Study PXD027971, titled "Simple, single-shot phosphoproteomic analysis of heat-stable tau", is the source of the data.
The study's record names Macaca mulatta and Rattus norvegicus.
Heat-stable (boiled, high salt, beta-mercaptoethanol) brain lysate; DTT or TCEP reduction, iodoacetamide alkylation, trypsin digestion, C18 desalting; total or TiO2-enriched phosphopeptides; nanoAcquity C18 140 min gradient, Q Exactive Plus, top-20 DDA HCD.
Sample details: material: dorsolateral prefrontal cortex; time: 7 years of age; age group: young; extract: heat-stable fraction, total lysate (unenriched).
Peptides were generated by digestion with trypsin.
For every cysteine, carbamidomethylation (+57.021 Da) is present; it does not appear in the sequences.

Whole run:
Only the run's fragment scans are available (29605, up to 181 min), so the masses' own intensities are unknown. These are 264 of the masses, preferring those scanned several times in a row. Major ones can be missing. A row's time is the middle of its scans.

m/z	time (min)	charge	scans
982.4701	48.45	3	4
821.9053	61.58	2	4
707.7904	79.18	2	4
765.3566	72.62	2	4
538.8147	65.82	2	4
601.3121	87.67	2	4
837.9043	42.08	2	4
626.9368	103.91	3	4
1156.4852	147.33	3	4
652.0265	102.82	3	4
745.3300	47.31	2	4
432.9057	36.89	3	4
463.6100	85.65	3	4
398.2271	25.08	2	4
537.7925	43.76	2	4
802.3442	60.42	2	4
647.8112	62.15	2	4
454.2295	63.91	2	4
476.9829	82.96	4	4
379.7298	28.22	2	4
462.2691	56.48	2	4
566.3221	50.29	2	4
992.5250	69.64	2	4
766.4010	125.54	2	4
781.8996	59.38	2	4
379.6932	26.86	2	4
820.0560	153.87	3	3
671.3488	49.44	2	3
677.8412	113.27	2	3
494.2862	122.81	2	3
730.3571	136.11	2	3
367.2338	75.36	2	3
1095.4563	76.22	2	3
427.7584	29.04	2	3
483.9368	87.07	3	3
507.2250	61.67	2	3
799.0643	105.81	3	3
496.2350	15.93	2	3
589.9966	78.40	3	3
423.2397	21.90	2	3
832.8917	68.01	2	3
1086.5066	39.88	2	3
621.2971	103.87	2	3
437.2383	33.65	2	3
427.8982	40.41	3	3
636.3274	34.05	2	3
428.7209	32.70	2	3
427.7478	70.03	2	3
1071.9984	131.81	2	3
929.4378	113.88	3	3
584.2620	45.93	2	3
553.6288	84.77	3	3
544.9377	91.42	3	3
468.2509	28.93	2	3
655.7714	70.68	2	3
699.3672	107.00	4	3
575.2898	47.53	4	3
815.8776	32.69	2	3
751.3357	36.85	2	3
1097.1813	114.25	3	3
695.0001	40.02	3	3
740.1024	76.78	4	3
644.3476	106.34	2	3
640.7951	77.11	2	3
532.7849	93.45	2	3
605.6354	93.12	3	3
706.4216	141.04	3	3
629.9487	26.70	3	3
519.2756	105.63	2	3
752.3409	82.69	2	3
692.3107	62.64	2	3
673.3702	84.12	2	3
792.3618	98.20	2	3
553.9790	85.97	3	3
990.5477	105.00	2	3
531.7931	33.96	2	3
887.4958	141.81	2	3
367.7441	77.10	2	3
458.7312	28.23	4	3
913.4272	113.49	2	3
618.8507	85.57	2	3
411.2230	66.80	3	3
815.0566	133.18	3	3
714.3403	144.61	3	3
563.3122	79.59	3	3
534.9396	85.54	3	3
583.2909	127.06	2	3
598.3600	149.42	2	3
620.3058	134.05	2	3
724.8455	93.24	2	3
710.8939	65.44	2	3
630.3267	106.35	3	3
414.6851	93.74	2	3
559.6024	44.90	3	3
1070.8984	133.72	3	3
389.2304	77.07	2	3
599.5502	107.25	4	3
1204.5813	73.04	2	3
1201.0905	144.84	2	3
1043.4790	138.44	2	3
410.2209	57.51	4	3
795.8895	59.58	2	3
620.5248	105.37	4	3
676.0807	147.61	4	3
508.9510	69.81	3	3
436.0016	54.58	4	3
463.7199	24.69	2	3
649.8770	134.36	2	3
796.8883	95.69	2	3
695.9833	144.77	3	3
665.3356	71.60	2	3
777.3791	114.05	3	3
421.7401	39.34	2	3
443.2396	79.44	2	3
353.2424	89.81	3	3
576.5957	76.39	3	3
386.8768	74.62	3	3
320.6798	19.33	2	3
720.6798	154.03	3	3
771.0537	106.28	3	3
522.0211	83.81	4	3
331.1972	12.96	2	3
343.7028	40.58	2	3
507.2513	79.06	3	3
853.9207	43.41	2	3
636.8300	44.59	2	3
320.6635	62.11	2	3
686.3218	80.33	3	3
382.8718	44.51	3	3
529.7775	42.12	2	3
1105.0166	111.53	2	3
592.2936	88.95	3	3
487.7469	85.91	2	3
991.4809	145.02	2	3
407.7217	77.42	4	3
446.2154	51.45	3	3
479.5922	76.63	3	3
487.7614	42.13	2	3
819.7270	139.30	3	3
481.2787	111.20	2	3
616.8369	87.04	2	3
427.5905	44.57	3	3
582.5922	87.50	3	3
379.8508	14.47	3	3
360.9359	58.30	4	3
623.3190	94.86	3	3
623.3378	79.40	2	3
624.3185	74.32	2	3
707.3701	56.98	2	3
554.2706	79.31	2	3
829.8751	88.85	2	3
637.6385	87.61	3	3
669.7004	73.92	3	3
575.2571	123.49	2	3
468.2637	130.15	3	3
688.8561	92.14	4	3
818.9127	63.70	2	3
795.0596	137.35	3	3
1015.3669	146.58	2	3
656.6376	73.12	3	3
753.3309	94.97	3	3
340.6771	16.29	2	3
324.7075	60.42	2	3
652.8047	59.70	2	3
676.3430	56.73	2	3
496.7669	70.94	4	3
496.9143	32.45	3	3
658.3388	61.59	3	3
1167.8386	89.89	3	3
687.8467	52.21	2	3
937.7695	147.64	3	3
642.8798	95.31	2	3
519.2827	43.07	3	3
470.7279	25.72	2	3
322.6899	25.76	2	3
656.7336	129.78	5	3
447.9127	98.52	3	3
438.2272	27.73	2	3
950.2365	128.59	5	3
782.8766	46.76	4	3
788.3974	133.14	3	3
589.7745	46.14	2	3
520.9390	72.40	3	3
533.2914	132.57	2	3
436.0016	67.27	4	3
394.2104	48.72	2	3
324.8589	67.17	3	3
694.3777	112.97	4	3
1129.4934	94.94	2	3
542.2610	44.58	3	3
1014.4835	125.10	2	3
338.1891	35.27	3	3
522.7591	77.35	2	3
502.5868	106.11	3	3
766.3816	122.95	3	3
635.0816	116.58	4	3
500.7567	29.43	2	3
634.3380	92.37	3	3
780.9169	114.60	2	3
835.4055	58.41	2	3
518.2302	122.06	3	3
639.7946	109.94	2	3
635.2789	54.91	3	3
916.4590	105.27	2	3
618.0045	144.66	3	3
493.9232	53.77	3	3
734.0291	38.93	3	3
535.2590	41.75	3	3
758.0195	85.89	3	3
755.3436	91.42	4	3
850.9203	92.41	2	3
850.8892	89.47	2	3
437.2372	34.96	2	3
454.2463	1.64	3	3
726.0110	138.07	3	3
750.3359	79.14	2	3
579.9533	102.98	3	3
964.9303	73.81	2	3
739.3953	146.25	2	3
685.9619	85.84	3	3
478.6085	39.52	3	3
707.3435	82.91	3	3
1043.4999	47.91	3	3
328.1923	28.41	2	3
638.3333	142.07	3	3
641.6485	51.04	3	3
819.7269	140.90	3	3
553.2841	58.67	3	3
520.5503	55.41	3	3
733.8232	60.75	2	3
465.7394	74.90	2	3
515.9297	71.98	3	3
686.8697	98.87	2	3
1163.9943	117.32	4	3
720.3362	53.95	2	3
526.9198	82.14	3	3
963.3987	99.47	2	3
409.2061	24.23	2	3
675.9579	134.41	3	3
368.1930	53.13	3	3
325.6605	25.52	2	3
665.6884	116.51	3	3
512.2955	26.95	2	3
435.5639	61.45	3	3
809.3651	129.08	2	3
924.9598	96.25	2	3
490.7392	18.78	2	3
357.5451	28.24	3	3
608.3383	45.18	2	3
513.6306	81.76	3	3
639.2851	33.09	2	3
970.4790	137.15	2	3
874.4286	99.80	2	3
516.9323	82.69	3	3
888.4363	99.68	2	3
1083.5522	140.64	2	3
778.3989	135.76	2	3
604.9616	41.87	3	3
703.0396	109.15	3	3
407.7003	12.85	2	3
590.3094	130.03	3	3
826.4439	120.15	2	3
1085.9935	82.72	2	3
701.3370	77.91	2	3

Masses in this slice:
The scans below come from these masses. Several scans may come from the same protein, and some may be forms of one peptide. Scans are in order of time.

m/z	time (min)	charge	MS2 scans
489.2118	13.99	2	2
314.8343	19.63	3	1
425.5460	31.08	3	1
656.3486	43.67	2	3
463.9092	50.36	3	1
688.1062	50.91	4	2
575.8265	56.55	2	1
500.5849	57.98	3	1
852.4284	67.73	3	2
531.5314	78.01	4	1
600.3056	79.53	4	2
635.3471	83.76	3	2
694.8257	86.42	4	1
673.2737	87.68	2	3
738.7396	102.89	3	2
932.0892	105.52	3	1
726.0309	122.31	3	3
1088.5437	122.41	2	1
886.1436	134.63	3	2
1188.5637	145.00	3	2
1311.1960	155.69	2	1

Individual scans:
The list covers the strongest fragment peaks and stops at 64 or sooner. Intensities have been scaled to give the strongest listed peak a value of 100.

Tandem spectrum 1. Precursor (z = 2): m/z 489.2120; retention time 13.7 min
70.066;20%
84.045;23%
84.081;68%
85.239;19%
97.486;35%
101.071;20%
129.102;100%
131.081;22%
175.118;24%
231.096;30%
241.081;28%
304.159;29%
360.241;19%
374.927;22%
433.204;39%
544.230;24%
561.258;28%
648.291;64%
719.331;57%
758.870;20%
Peptide call: EEASQEER
Confidence in the match: 99%
Fragment assignments:
84.045,imm. E-18
101.071,imm. Q
175.118,y1
231.096,a2
241.081,b2-18
304.159,y2
433.204,y3
544.230,y4-17
561.258,y4
648.291,y5
719.331,y6

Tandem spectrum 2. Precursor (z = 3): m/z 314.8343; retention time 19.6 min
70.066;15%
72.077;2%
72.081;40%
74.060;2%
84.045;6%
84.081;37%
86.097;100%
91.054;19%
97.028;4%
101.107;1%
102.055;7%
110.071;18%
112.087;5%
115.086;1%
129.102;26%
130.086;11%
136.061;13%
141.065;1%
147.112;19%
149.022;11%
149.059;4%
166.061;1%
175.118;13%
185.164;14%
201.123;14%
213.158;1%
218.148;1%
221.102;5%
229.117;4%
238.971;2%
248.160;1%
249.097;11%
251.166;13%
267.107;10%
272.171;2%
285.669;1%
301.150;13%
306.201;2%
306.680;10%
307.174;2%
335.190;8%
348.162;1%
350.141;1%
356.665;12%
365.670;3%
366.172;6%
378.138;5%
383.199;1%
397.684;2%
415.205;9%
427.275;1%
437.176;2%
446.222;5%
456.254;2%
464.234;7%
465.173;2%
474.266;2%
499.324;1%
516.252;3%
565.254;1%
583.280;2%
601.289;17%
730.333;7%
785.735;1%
Peptide call: LVEHESTK
Confidence in the match: 99%
Fragment assignments:
72.081,imm. V
74.060,y1^2+
84.045,imm. E-18
84.081,imm. K-17
86.097,imm. L/I
101.107,imm. K
102.055,imm. E
110.071,imm. H
129.102,y1-18
130.086,y1-17
147.112,y1
185.164,a2
201.123,int. VE-28
213.158,b2
229.117,int. VE
248.160,y2
249.097,int. EH-18
267.107,int. EH
301.150,y5^2+
335.190,y3
356.665,y6-18^2+
365.670,y6^2+
415.205,y7^2+
446.222,y4-18
464.234,y4
583.280,y5-18
601.289,y5
730.333,y6

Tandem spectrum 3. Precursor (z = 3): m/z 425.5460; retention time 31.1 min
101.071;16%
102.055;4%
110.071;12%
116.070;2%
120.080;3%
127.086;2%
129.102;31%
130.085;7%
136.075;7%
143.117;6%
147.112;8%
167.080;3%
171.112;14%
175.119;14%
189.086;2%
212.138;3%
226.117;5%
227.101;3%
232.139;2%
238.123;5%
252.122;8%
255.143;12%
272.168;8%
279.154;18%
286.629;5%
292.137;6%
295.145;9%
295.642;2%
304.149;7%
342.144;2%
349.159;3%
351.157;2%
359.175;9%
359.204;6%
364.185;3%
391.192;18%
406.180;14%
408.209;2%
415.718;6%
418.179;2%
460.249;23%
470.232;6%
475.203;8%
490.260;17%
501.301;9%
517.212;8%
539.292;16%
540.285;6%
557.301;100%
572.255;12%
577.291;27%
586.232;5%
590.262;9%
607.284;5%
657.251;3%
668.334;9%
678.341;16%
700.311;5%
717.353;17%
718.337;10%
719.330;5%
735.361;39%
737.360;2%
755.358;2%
Peptide call: GPHGGPSQPTSPR
Confidence in the match: 99%
Fragment assignments:
101.071,imm. Q
110.071,imm. H
127.086,a2
175.119,y1
189.086,int. TS
226.117,int. QP
252.122,b6^2+
255.143,y2-17
272.168,y2
279.154,y5^2+
286.629,b7-18^2+
292.137,b3
295.642,b7^2+
349.159,b4
351.157,b8-17^2+
359.204,y3
406.180,b5
460.249,y4
539.292,y5-18
540.285,y5-17
557.301,y5
572.255,b7-18
590.262,b7
668.334,y6-17
700.311,b8-18
718.337,b8
755.358,y7-17

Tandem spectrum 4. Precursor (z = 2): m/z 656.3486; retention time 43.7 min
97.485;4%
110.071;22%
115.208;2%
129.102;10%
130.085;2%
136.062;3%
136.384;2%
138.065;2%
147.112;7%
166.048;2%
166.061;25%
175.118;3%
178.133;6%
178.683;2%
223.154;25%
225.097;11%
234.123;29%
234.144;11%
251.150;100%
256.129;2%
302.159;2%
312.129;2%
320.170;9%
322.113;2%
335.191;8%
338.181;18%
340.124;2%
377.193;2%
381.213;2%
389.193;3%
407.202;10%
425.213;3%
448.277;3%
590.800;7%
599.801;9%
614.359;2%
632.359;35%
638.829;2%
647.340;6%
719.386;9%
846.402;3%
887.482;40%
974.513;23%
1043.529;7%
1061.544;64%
Peptide call: LHSSPASPSLTSK
Confidence in the match: 99%
Fragment assignments:
110.071,imm. H
129.102,y1-18
130.085,y1-17
147.112,y1
223.154,a2
225.097,int. HS
234.144,y2
251.150,b2
256.129,int. SPA
312.129,int. HSS
320.170,b3-18
335.191,y3
338.181,b3
389.193,b8^2+
407.202,b4-18
425.213,b4
448.277,y4
590.800,y12-18^2+
599.801,y12^2+
632.359,y6
647.340,precursor-18^2+
719.386,y7
846.402,b9-18
887.482,y9
974.513,y10
1043.529,y11-18
1061.544,y11

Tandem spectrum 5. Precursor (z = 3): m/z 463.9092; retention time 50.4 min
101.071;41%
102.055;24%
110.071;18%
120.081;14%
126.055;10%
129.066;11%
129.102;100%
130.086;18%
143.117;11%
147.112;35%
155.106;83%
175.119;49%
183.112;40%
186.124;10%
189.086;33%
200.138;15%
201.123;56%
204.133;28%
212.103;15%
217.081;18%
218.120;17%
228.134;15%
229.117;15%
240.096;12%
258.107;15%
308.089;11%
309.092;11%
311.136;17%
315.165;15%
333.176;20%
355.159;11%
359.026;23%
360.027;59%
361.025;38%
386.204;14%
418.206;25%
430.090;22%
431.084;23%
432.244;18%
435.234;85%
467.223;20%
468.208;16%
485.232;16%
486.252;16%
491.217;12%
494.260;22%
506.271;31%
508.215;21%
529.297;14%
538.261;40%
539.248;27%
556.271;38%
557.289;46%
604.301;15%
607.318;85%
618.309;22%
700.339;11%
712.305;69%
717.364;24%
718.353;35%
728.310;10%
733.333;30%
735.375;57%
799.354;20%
Peptide call: QVEQAVQTAPYR
Confidence in the match: 99%
Fragment assignments:
101.071,a1
102.055,imm. E
175.119,y1
200.138,a2
218.120,y3^2+
228.134,b2
418.206,y3-17
435.234,y3
467.223,b4-18
468.208,b4-17
485.232,b4
506.271,y4
538.261,b5-18
539.248,b5-17
556.271,b5
607.318,y5
717.364,y6-18
718.353,y6-17
735.375,y6

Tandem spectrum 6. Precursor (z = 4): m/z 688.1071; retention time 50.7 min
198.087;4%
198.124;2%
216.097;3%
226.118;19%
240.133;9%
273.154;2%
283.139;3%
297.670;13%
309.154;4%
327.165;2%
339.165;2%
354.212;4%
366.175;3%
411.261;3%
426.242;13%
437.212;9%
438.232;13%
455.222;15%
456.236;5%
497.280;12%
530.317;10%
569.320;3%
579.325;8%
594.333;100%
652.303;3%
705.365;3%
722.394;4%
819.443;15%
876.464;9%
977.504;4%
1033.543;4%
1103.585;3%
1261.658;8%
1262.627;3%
Peptide call: GSAPAASQPAGKPQPGPTTATGPQPAGPPR
Confidence in the match: 90%
Fragment assignments:
198.087,b3-18
198.124,int. QP-28
216.097,b3
226.118,int. QP
240.133,int. APA
283.139,int. QPG
297.670,y6^2+
327.165,int. SAPA
354.212,int. KPQ
366.175,b5-18
426.242,y4
437.212,b6-18
455.222,b6
497.280,y5
579.325,int. PAGKPQ
594.333,y6
652.303,b8-18
705.365,y7-17
722.394,y7
819.443,y8
876.464,y9
977.504,y10

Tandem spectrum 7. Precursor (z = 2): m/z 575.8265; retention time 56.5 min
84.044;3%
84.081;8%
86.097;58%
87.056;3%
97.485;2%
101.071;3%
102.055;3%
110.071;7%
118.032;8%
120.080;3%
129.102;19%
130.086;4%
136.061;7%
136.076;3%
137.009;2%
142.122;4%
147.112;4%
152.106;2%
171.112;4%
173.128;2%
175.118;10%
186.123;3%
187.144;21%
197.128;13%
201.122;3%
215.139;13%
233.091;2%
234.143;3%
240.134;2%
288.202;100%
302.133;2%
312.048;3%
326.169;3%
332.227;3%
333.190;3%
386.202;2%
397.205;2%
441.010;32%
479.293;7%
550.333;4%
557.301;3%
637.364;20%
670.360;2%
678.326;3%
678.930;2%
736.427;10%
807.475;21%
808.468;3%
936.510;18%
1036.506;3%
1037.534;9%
Peptide call: LTEAVSAFGKK
Confidence in the match: 99%
Fragment assignments:
84.044,imm. E-18
84.081,imm. K-17
86.097,imm. L/I
102.055,imm. E
120.080,imm. F
129.102,y1-18
130.086,y1-17
147.112,y1
171.112,int. AV
186.123,int. GK
187.144,a2
197.128,b2-18
215.139,b2
302.133,int. TEA
326.169,b3-18
332.227,y3
333.190,int. FGK
397.205,b4-18
479.293,y4
550.333,y5
637.364,y6
736.427,y7
807.475,y8
936.510,y9

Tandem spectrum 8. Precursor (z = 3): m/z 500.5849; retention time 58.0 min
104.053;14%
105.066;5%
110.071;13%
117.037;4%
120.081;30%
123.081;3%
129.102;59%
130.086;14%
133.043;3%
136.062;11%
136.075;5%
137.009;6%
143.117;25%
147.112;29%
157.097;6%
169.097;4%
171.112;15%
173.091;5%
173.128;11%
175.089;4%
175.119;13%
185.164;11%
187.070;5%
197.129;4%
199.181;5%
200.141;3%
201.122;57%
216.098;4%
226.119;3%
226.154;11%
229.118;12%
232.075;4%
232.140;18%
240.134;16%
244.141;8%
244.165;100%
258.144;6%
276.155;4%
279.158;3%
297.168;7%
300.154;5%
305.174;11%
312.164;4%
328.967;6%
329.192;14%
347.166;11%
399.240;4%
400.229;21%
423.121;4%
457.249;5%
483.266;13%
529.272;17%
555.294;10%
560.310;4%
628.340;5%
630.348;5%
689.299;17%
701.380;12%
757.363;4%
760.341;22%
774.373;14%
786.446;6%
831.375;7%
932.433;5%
Peptide call: QKAPFPAACEAPGR
Confidence in the match: 99%
Fragment assignments:
133.043,imm. C(cam)
175.119,y1
226.119,int. APG
232.140,y2
240.134,b2-17
312.164,y3-17
329.192,y3
400.229,y4
529.272,y5
555.294,b5-17
689.299,y6
760.341,y7
831.375,y8

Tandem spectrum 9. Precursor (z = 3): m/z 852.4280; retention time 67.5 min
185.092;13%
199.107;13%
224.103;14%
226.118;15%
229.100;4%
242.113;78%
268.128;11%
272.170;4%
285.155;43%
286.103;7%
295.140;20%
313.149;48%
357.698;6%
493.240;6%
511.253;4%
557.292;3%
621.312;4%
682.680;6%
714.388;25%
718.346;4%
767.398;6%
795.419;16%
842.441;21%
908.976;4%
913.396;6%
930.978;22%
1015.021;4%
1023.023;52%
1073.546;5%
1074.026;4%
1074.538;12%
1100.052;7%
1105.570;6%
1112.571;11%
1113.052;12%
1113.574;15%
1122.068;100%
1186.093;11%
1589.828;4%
Peptide call: SPGAPTPSPMVAQGTQTPHRPSTPR
Confidence in the match: 90%
Fragment assignments:
185.092,b2
199.107,int. PT
224.103,b3-18
226.118,int. PGA
229.100,int. PM
242.113,b3
272.170,y2
285.155,a4
295.140,b4-18
313.149,b4
493.240,b6-18
511.253,b6
767.398,y14^2+
930.978,y17^2+
1023.023,y19^2+
1073.546,y20^2+
1113.052,y21-18^2+
1113.574,y21-17^2+
1122.068,y21^2+
1186.093,y23^2+

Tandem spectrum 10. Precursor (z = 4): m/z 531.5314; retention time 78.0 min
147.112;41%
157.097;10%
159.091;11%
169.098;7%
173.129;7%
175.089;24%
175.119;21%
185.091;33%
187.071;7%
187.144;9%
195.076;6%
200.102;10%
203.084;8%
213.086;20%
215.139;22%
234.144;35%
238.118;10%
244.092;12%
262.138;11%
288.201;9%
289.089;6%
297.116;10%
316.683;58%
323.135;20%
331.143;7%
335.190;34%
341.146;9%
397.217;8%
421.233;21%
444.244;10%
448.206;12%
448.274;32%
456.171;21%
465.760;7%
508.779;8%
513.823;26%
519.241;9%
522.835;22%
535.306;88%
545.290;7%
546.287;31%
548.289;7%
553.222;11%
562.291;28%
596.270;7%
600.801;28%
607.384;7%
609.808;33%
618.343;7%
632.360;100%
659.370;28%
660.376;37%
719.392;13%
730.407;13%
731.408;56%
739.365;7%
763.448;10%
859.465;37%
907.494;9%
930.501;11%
Compared with scan 4, this peptide measures about 811.41 Da heavier. Recurring here: that scan's y1, y2, y3, y4, y6 and y7.
Peptide call: ETQDPLKLHSSPASPSLTSK
Confidence in the match: 90%
Fragment assignments:
147.112,y1
157.097,int. SP-28
169.098,int. PA
185.091,int. SP
187.144,int. LT-28
213.086,b2-18
215.139,int. LT
234.144,y2
244.092,int. QD
316.683,y6^2+
335.190,y3
341.146,b3-18
444.244,y9^2+
448.274,y4
456.171,b4-18
535.306,y5
553.222,b5-18
609.808,b11-18^2+
632.360,y6
719.392,y7

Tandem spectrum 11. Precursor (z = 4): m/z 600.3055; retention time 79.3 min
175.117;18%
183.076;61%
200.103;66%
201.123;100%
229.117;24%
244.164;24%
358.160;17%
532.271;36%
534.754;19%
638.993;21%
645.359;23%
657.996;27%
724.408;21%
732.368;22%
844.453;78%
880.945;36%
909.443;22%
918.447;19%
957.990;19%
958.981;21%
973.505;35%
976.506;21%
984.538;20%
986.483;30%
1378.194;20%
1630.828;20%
Peptide call: AQGAVGPGPHEEQRPYPQGLPGR
Confidence in the match: 90%
Fragment assignments:
175.117,y1
183.076,b2-17
200.103,b2
638.993,y17^3+
657.996,y18^3+
724.408,y7
880.945,y15^2+
909.443,y16^2+
957.990,y17^2+
984.538,y9
986.483,y18^2+

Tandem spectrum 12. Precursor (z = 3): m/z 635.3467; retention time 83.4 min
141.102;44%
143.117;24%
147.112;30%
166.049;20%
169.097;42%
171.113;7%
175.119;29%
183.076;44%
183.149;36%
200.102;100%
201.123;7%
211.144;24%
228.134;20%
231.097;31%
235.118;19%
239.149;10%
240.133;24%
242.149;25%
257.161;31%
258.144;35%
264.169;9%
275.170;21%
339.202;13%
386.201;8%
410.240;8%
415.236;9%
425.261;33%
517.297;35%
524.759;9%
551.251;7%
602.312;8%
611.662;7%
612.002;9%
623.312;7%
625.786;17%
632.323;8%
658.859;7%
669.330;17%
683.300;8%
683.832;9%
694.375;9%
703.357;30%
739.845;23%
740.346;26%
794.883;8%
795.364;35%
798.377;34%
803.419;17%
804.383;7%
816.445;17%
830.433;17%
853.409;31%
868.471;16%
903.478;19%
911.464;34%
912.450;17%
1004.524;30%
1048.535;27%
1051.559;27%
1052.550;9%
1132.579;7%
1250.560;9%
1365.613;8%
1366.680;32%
Peptide call: APLQKPHQTSLADLEQK
Confidence in the match: 99%
Fragment assignments:
141.102,a2
147.112,y1
169.097,b2
257.161,y2-18
258.144,y2-17
264.169,b3-18
275.170,y2
339.202,int. PLQ
386.201,y3-18
410.240,b4
517.297,y4
611.662,y16^3+
612.002,y16^3+ iso1
632.323,y5
694.375,b13^2+
703.357,y6
803.419,y14-17^2+
816.445,y7
868.471,y15^2+
903.478,y8
1004.524,y9
1132.579,y10
1366.680,y12

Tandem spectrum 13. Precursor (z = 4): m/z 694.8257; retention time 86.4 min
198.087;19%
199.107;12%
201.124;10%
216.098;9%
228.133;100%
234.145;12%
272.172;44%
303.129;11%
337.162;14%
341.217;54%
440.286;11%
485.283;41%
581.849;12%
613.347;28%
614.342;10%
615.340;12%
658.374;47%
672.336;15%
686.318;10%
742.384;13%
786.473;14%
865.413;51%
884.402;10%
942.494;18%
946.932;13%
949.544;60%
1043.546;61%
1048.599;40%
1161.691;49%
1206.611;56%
Peptide call: GSASQSPAPTYPSDSHYTSLEQNVPR
Confidence in the match: 99%
Fragment assignments:
198.087,b3-18
199.107,int. PT
201.124,int. SL
216.098,b3
272.172,y2
303.129,b4
485.283,y4
613.347,y5
672.336,y11^2+
686.318,b8
742.384,y6
865.413,y15^2+
884.402,b10
942.494,y8
946.932,y16^2+
1043.546,y9
1206.611,y10
Likely also present: VQIVYKPVDLSK, 2+, precursor 694.91. Ions: b2 228.133, y2 234.145, b3 341.217, b4 440.286, y6 658.374, y7 786.473, y9 1048.599, y10 1161.691

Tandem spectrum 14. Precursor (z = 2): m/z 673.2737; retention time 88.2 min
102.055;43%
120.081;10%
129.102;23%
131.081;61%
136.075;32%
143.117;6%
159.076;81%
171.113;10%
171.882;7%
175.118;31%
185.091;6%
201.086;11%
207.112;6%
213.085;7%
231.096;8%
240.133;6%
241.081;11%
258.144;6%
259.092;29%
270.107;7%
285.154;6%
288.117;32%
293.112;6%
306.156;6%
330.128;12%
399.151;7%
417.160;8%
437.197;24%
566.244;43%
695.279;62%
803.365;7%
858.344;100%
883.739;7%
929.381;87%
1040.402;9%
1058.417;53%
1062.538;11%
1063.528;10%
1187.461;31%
Peptide call: SAEEAYEEMMR
Confidence in the match: 99%
Fragment assignments:
102.055,imm. E
131.081,a2
136.075,imm. Y
159.076,b2
175.118,y1
201.086,int. AE
231.096,int. EE-28
241.081,int. EE-18
259.092,int. EE
270.107,b3-18
288.117,b3
293.112,int. YE
306.156,y2
330.128,int. AEE
399.151,b4-18
417.160,b4
437.197,y3
566.244,y4
695.279,y5
858.344,y6
929.381,y7
1058.417,y8
1187.461,y9

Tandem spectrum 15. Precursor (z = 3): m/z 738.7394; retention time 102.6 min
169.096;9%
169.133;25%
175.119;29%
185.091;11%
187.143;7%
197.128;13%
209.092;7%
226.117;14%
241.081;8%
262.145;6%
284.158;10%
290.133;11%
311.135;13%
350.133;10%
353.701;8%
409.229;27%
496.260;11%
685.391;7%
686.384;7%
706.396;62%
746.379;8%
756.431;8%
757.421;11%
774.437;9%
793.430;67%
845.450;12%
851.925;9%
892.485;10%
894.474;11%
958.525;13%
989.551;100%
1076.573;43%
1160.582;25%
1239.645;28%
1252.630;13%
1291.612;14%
Peptide call: QPPKSPQVLYSPVSPLSPHR
Confidence in the match: 99%
Fragment assignments:
169.133,int. PV-28
175.119,y1
185.091,int. SP
197.128,int. PV
209.092,b2-17
226.117,b2
284.158,int. SPV
353.701,y6^2+
409.229,y3
496.260,y4
706.396,y6
746.379,b7-17
793.430,y7
845.450,b8-17
892.485,y8
894.474,b17-18^2+
958.525,b9-17
989.551,y9
1076.573,y10
1239.645,y11

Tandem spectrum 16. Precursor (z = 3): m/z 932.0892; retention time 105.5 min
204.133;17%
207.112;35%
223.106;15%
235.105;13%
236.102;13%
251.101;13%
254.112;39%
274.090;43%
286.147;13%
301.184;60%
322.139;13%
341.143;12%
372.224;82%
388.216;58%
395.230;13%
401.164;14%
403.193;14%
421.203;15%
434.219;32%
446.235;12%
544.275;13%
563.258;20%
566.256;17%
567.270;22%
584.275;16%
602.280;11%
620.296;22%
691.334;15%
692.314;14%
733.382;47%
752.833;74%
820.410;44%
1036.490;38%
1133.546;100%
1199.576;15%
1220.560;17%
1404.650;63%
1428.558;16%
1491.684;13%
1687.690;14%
Peptide call: AYSYVASSS[+79.9663]PPLSPSSPSESPTFSPGK
Confidence in the match: 60%
Other possibilities: AYSYVASS[+79.9663]SPPLSPSSPSESPTFSPGK (20%); AYSYVAS[+79.9663]SSPPLSPSSPSESPTFSPGK (10%); AYSYVASSSPPLS[+79.9663]PSSPSESPTFSPGK (5%)
The fragments leave the site open.
Fragment assignments (best match):
204.133,y2
207.112,a2
223.106,int. YS-28
235.105,b2
251.101,int. YS
301.184,y3
322.139,b3
388.216,y4
401.164,int. SPSE
421.203,int. SYVA
566.256,b5-18
567.270,y11^2+
584.275,b5
602.280,y12-17^2+
733.382,y7
820.410,y8
1036.490,y10
1133.546,y11
1220.560,y12
1404.650,y14
1491.684,y15

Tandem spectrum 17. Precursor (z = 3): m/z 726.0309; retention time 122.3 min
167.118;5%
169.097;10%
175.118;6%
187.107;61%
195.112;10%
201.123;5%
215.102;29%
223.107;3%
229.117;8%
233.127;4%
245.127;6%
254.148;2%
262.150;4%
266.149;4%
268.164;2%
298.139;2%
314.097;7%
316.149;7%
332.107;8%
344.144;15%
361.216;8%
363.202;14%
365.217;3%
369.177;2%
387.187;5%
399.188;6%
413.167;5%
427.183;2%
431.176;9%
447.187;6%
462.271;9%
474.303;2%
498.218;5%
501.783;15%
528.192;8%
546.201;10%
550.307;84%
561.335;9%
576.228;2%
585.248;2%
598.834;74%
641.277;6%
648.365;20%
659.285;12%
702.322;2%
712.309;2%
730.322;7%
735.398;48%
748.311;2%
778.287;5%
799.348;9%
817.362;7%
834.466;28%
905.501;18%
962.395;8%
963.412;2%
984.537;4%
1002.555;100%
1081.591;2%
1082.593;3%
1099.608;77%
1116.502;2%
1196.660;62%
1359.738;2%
Peptide call: DVESDLASYPPPAVSSSLVSR
Confidence in the match: 99%
Fragment assignments:
167.118,int. PP-28
169.097,int. PA
175.118,y1
187.107,a2
195.112,int. PP
201.123,int. SL
215.102,b2
229.117,int. VE
245.127,y2-17
262.150,y2
266.149,int. PPA
268.164,int. PAV
314.097,int. ESD-18
316.149,a3
332.107,int. ESD
344.144,b3
361.216,y3
363.202,int. PPPA
365.217,int. PPAV
387.187,int. SDLA
413.167,b4-18
431.176,b4
462.271,int. PPPAV
474.303,y4
501.783,y10^2+
528.192,b5-18
546.201,b5
550.307,y11^2+
561.335,y5
598.834,y12^2+
641.277,b6-18
648.365,y6
659.285,b6
712.309,b7-18
730.322,b7
735.398,y7
799.348,b8-18
817.362,b8
834.466,y8
905.501,y9
984.537,y10-18
1002.555,y10
1081.591,y11-18
1082.593,y11-18 iso1
1099.608,y11
1196.660,y12

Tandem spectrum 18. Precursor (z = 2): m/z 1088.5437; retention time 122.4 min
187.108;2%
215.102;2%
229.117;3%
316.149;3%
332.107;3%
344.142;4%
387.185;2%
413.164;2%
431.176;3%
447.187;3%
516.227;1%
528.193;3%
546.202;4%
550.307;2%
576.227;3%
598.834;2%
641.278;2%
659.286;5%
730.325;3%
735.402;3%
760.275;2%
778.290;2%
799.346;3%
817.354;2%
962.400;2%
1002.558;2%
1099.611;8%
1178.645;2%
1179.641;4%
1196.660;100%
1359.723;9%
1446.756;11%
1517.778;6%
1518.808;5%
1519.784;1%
The same neutral mass as scan 17, at another charge and at about the same time. Recurring here: that scan's b7, b8, y7, y10, y11, y11^2+, y12 and y12^2+.
Peptide call: DVESDLASYPPPAVSSSLVSR
Confidence in the match: 99%
Fragment assignments:
187.108,a2
215.102,b2
229.117,int. VE
316.149,a3
332.107,int. ESD
344.142,b3
387.185,int. SDLA
413.164,b4-18
431.176,b4
528.193,b5-18
546.202,b5
550.307,y11^2+
598.834,y12^2+
641.278,b6-18
659.286,b6
730.325,b7
735.402,y7
799.346,b8-18
817.354,b8
962.400,b9-18
1002.558,y10
1099.611,y11
1178.645,y12-18
1179.641,y12-17
1196.660,y12
1359.723,y13
1446.756,y14
1517.778,y15

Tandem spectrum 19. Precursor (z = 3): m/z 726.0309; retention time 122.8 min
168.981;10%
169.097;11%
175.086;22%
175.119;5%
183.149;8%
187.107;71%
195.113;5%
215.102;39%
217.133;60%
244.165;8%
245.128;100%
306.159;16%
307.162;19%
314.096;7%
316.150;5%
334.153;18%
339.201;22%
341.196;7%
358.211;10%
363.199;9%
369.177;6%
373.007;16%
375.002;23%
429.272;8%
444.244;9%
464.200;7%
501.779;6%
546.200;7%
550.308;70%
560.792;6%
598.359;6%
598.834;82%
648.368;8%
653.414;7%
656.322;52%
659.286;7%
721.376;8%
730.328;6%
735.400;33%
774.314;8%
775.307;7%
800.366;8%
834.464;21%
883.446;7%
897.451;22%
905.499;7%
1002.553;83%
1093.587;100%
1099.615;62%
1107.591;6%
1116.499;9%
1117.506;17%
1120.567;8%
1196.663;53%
Same precursor as scan 17. Shared peaks include scan 17's y8, y9, y10, y10^2+, y11, y11^2+, y12 and y12^2+.
Peptide call: DVESDLASYPPPAVSSSLVSR
Confidence in the match: 99%
Fragment assignments:
169.097,int. PA
175.119,y1
187.107,a2
195.113,int. PP
215.102,b2
245.128,y2-17
316.150,a3
363.199,int. PPPA
444.244,y9-18^2+
501.779,y10^2+
546.200,b5
550.308,y11^2+
598.834,y12^2+
648.368,y6
659.286,b6
730.328,b7
735.400,y7
834.464,y8
905.499,y9
1002.553,y10
1099.615,y11
1196.663,y12

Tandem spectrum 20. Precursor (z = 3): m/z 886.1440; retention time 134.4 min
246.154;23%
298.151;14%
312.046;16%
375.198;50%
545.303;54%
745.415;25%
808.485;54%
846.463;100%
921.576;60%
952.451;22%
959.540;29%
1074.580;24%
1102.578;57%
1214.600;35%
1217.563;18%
Peptide call: TAVKPTPIILTDQGM[+15.9949]DLTSLAVEAR
Confidence in the match: 90%
Fragment assignments:
246.154,y2
375.198,y3
545.303,y5
745.415,y7
808.485,b8
846.463,y8
921.576,b9
959.540,y9
1074.580,y10

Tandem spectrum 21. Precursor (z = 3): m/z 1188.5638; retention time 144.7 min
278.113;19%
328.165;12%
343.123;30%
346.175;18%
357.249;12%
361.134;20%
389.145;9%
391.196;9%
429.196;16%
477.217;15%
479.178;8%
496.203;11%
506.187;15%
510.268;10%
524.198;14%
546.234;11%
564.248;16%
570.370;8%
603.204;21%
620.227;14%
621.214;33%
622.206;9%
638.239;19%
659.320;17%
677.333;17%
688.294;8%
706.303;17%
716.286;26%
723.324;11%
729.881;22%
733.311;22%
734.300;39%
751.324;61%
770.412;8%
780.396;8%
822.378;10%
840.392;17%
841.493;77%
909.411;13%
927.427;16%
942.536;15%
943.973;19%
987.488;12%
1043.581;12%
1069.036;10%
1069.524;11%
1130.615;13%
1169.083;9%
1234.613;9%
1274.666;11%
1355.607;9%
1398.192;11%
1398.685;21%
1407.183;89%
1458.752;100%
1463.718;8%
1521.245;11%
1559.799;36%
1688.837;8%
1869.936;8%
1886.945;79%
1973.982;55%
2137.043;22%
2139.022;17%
Peptide call: SGSEYNLPTFMSLYSPTETPSGSSTTPSSGRPLK
Confidence in the match: 99%
Fragment assignments:
278.113,int. YN
328.165,int. PTF-18
343.123,b4-18
346.175,int. PTF
357.249,y3
361.134,b4
391.196,int. YNL
429.196,int. PTET
477.217,int. PTFM
496.203,a5
506.187,b5-18
524.198,b5
564.248,int. PTFMS
570.370,y5
620.227,b6-18
621.214,b6-17
638.239,b6
677.333,int. PTFMSL
729.881,y15^2+
733.311,b7-18
734.300,b7-17
751.324,b7
780.396,y16^2+
841.493,y8
942.536,y9
943.973,y19^2+
987.488,y20^2+
1043.581,y10
1130.615,y11
1169.083,y23^2+
1234.613,y24^2+
1274.666,y13
1398.192,y27-18^2+
1398.685,y27-17^2+
1407.183,y27^2+
1458.752,y15
1463.718,y28^2+
1559.799,y16
1688.837,y17
1886.945,y19
1973.982,y20
2137.043,y21

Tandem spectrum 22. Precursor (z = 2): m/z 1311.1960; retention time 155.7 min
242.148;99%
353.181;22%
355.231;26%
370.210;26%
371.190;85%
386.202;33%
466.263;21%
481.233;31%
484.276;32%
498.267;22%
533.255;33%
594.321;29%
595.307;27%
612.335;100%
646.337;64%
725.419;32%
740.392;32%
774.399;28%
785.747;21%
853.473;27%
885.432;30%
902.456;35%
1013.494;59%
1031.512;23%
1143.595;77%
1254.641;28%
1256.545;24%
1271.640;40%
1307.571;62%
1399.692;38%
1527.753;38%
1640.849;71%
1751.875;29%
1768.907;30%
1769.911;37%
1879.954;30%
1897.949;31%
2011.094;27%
Peptide call: LQLEQIQQLQQQLQQQLEEQK
Confidence in the match: 99%
Fragment assignments:
242.148,b2
353.181,int. QLE-18
355.231,b3
371.190,int. QLE
386.202,y3-18
466.263,b4-18
484.276,b4
498.267,int. QIQQ
533.255,y4
594.321,b5-18
595.307,b5-17
612.335,b5
646.337,y5
725.419,b6
774.399,y6
853.473,b7
885.432,y7-17
902.456,y7
1013.494,y8-17
1143.595,y9
1254.641,y20^2+
1271.640,y10
1399.692,y11
1527.753,y12
1640.849,y13
1751.875,y14-17
1768.907,y14
1769.911,y14 iso1
1879.954,y15-17

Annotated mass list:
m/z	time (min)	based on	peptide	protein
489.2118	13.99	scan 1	EEASQEER	BSN
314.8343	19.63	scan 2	LVEHESTK	BSN
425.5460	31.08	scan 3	GPHGGPSQPTSPR	BSN
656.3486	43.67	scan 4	LHSSPASPSLTSK	BSN
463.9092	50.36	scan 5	QVEQAVQTAPYR	BSN
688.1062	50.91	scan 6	GSAPAASQPAGKPQPGPTTATGPQPAGPPR	BSN
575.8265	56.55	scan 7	LTEAVSAFGKK	BSN
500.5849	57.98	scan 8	QKAPFPAACEAPGR	BSN
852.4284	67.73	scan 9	SPGAPTPSPMVAQGTQTPHRPSTPR	BSN
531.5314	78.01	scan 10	ETQDPLKLHSSPASPSLTSK	BSN
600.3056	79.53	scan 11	AQGAVGPGPHEEQRPYPQGLPGR	BSN
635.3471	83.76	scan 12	APLQKPHQTSLADLEQK	BSN
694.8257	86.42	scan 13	GSASQSPAPTYPSDSHYTSLEQNVPR	BSN
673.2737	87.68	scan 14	SAEEAYEEMMR	BSN
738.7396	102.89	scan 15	QPPKSPQVLYSPVSPLSPHR	BSN
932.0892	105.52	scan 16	AYSYVASSS[+79.9663]PPLSPSSPSESPTFSPGK (site uncertain)	BSN
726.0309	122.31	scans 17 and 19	DVESDLASYPPPAVSSSLVSR	BSN
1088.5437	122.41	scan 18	DVESDLASYPPPAVSSSLVSR	BSN
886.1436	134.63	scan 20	TAVKPTPIILTDQGM[+15.9949]DLTSLAVEAR	BSN
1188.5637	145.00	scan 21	SGSEYNLPTFMSLYSPTETPSGSSTTPSSGRPLK	BSN
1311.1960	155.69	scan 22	LQLEQIQQLQQQLQQQLEEQK	BSN

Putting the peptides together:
- Scans 1, 2, 3, 4, 5, 6, 7, 8, 9, 10, 11, 12, 13, 14, 15, 16, 17, 18, 19, 20, 21 and 22: 20 peptides of Bassoon presynaptic cytomatrix protein (BSN, F7G7A7). These scans cover residues 929-973, 990-1002, 1129-1148, 1249-1275, 1300-1324, 1450-1474, 1558-1569, 1739-1761, 2139-2146, 2232-2252, 2255-2268, 2568-2587, 2732-2739, 2922-2938, 2986-3011, 3162-3182, 3605-3634 and 3707-3717 of its 3722 residues.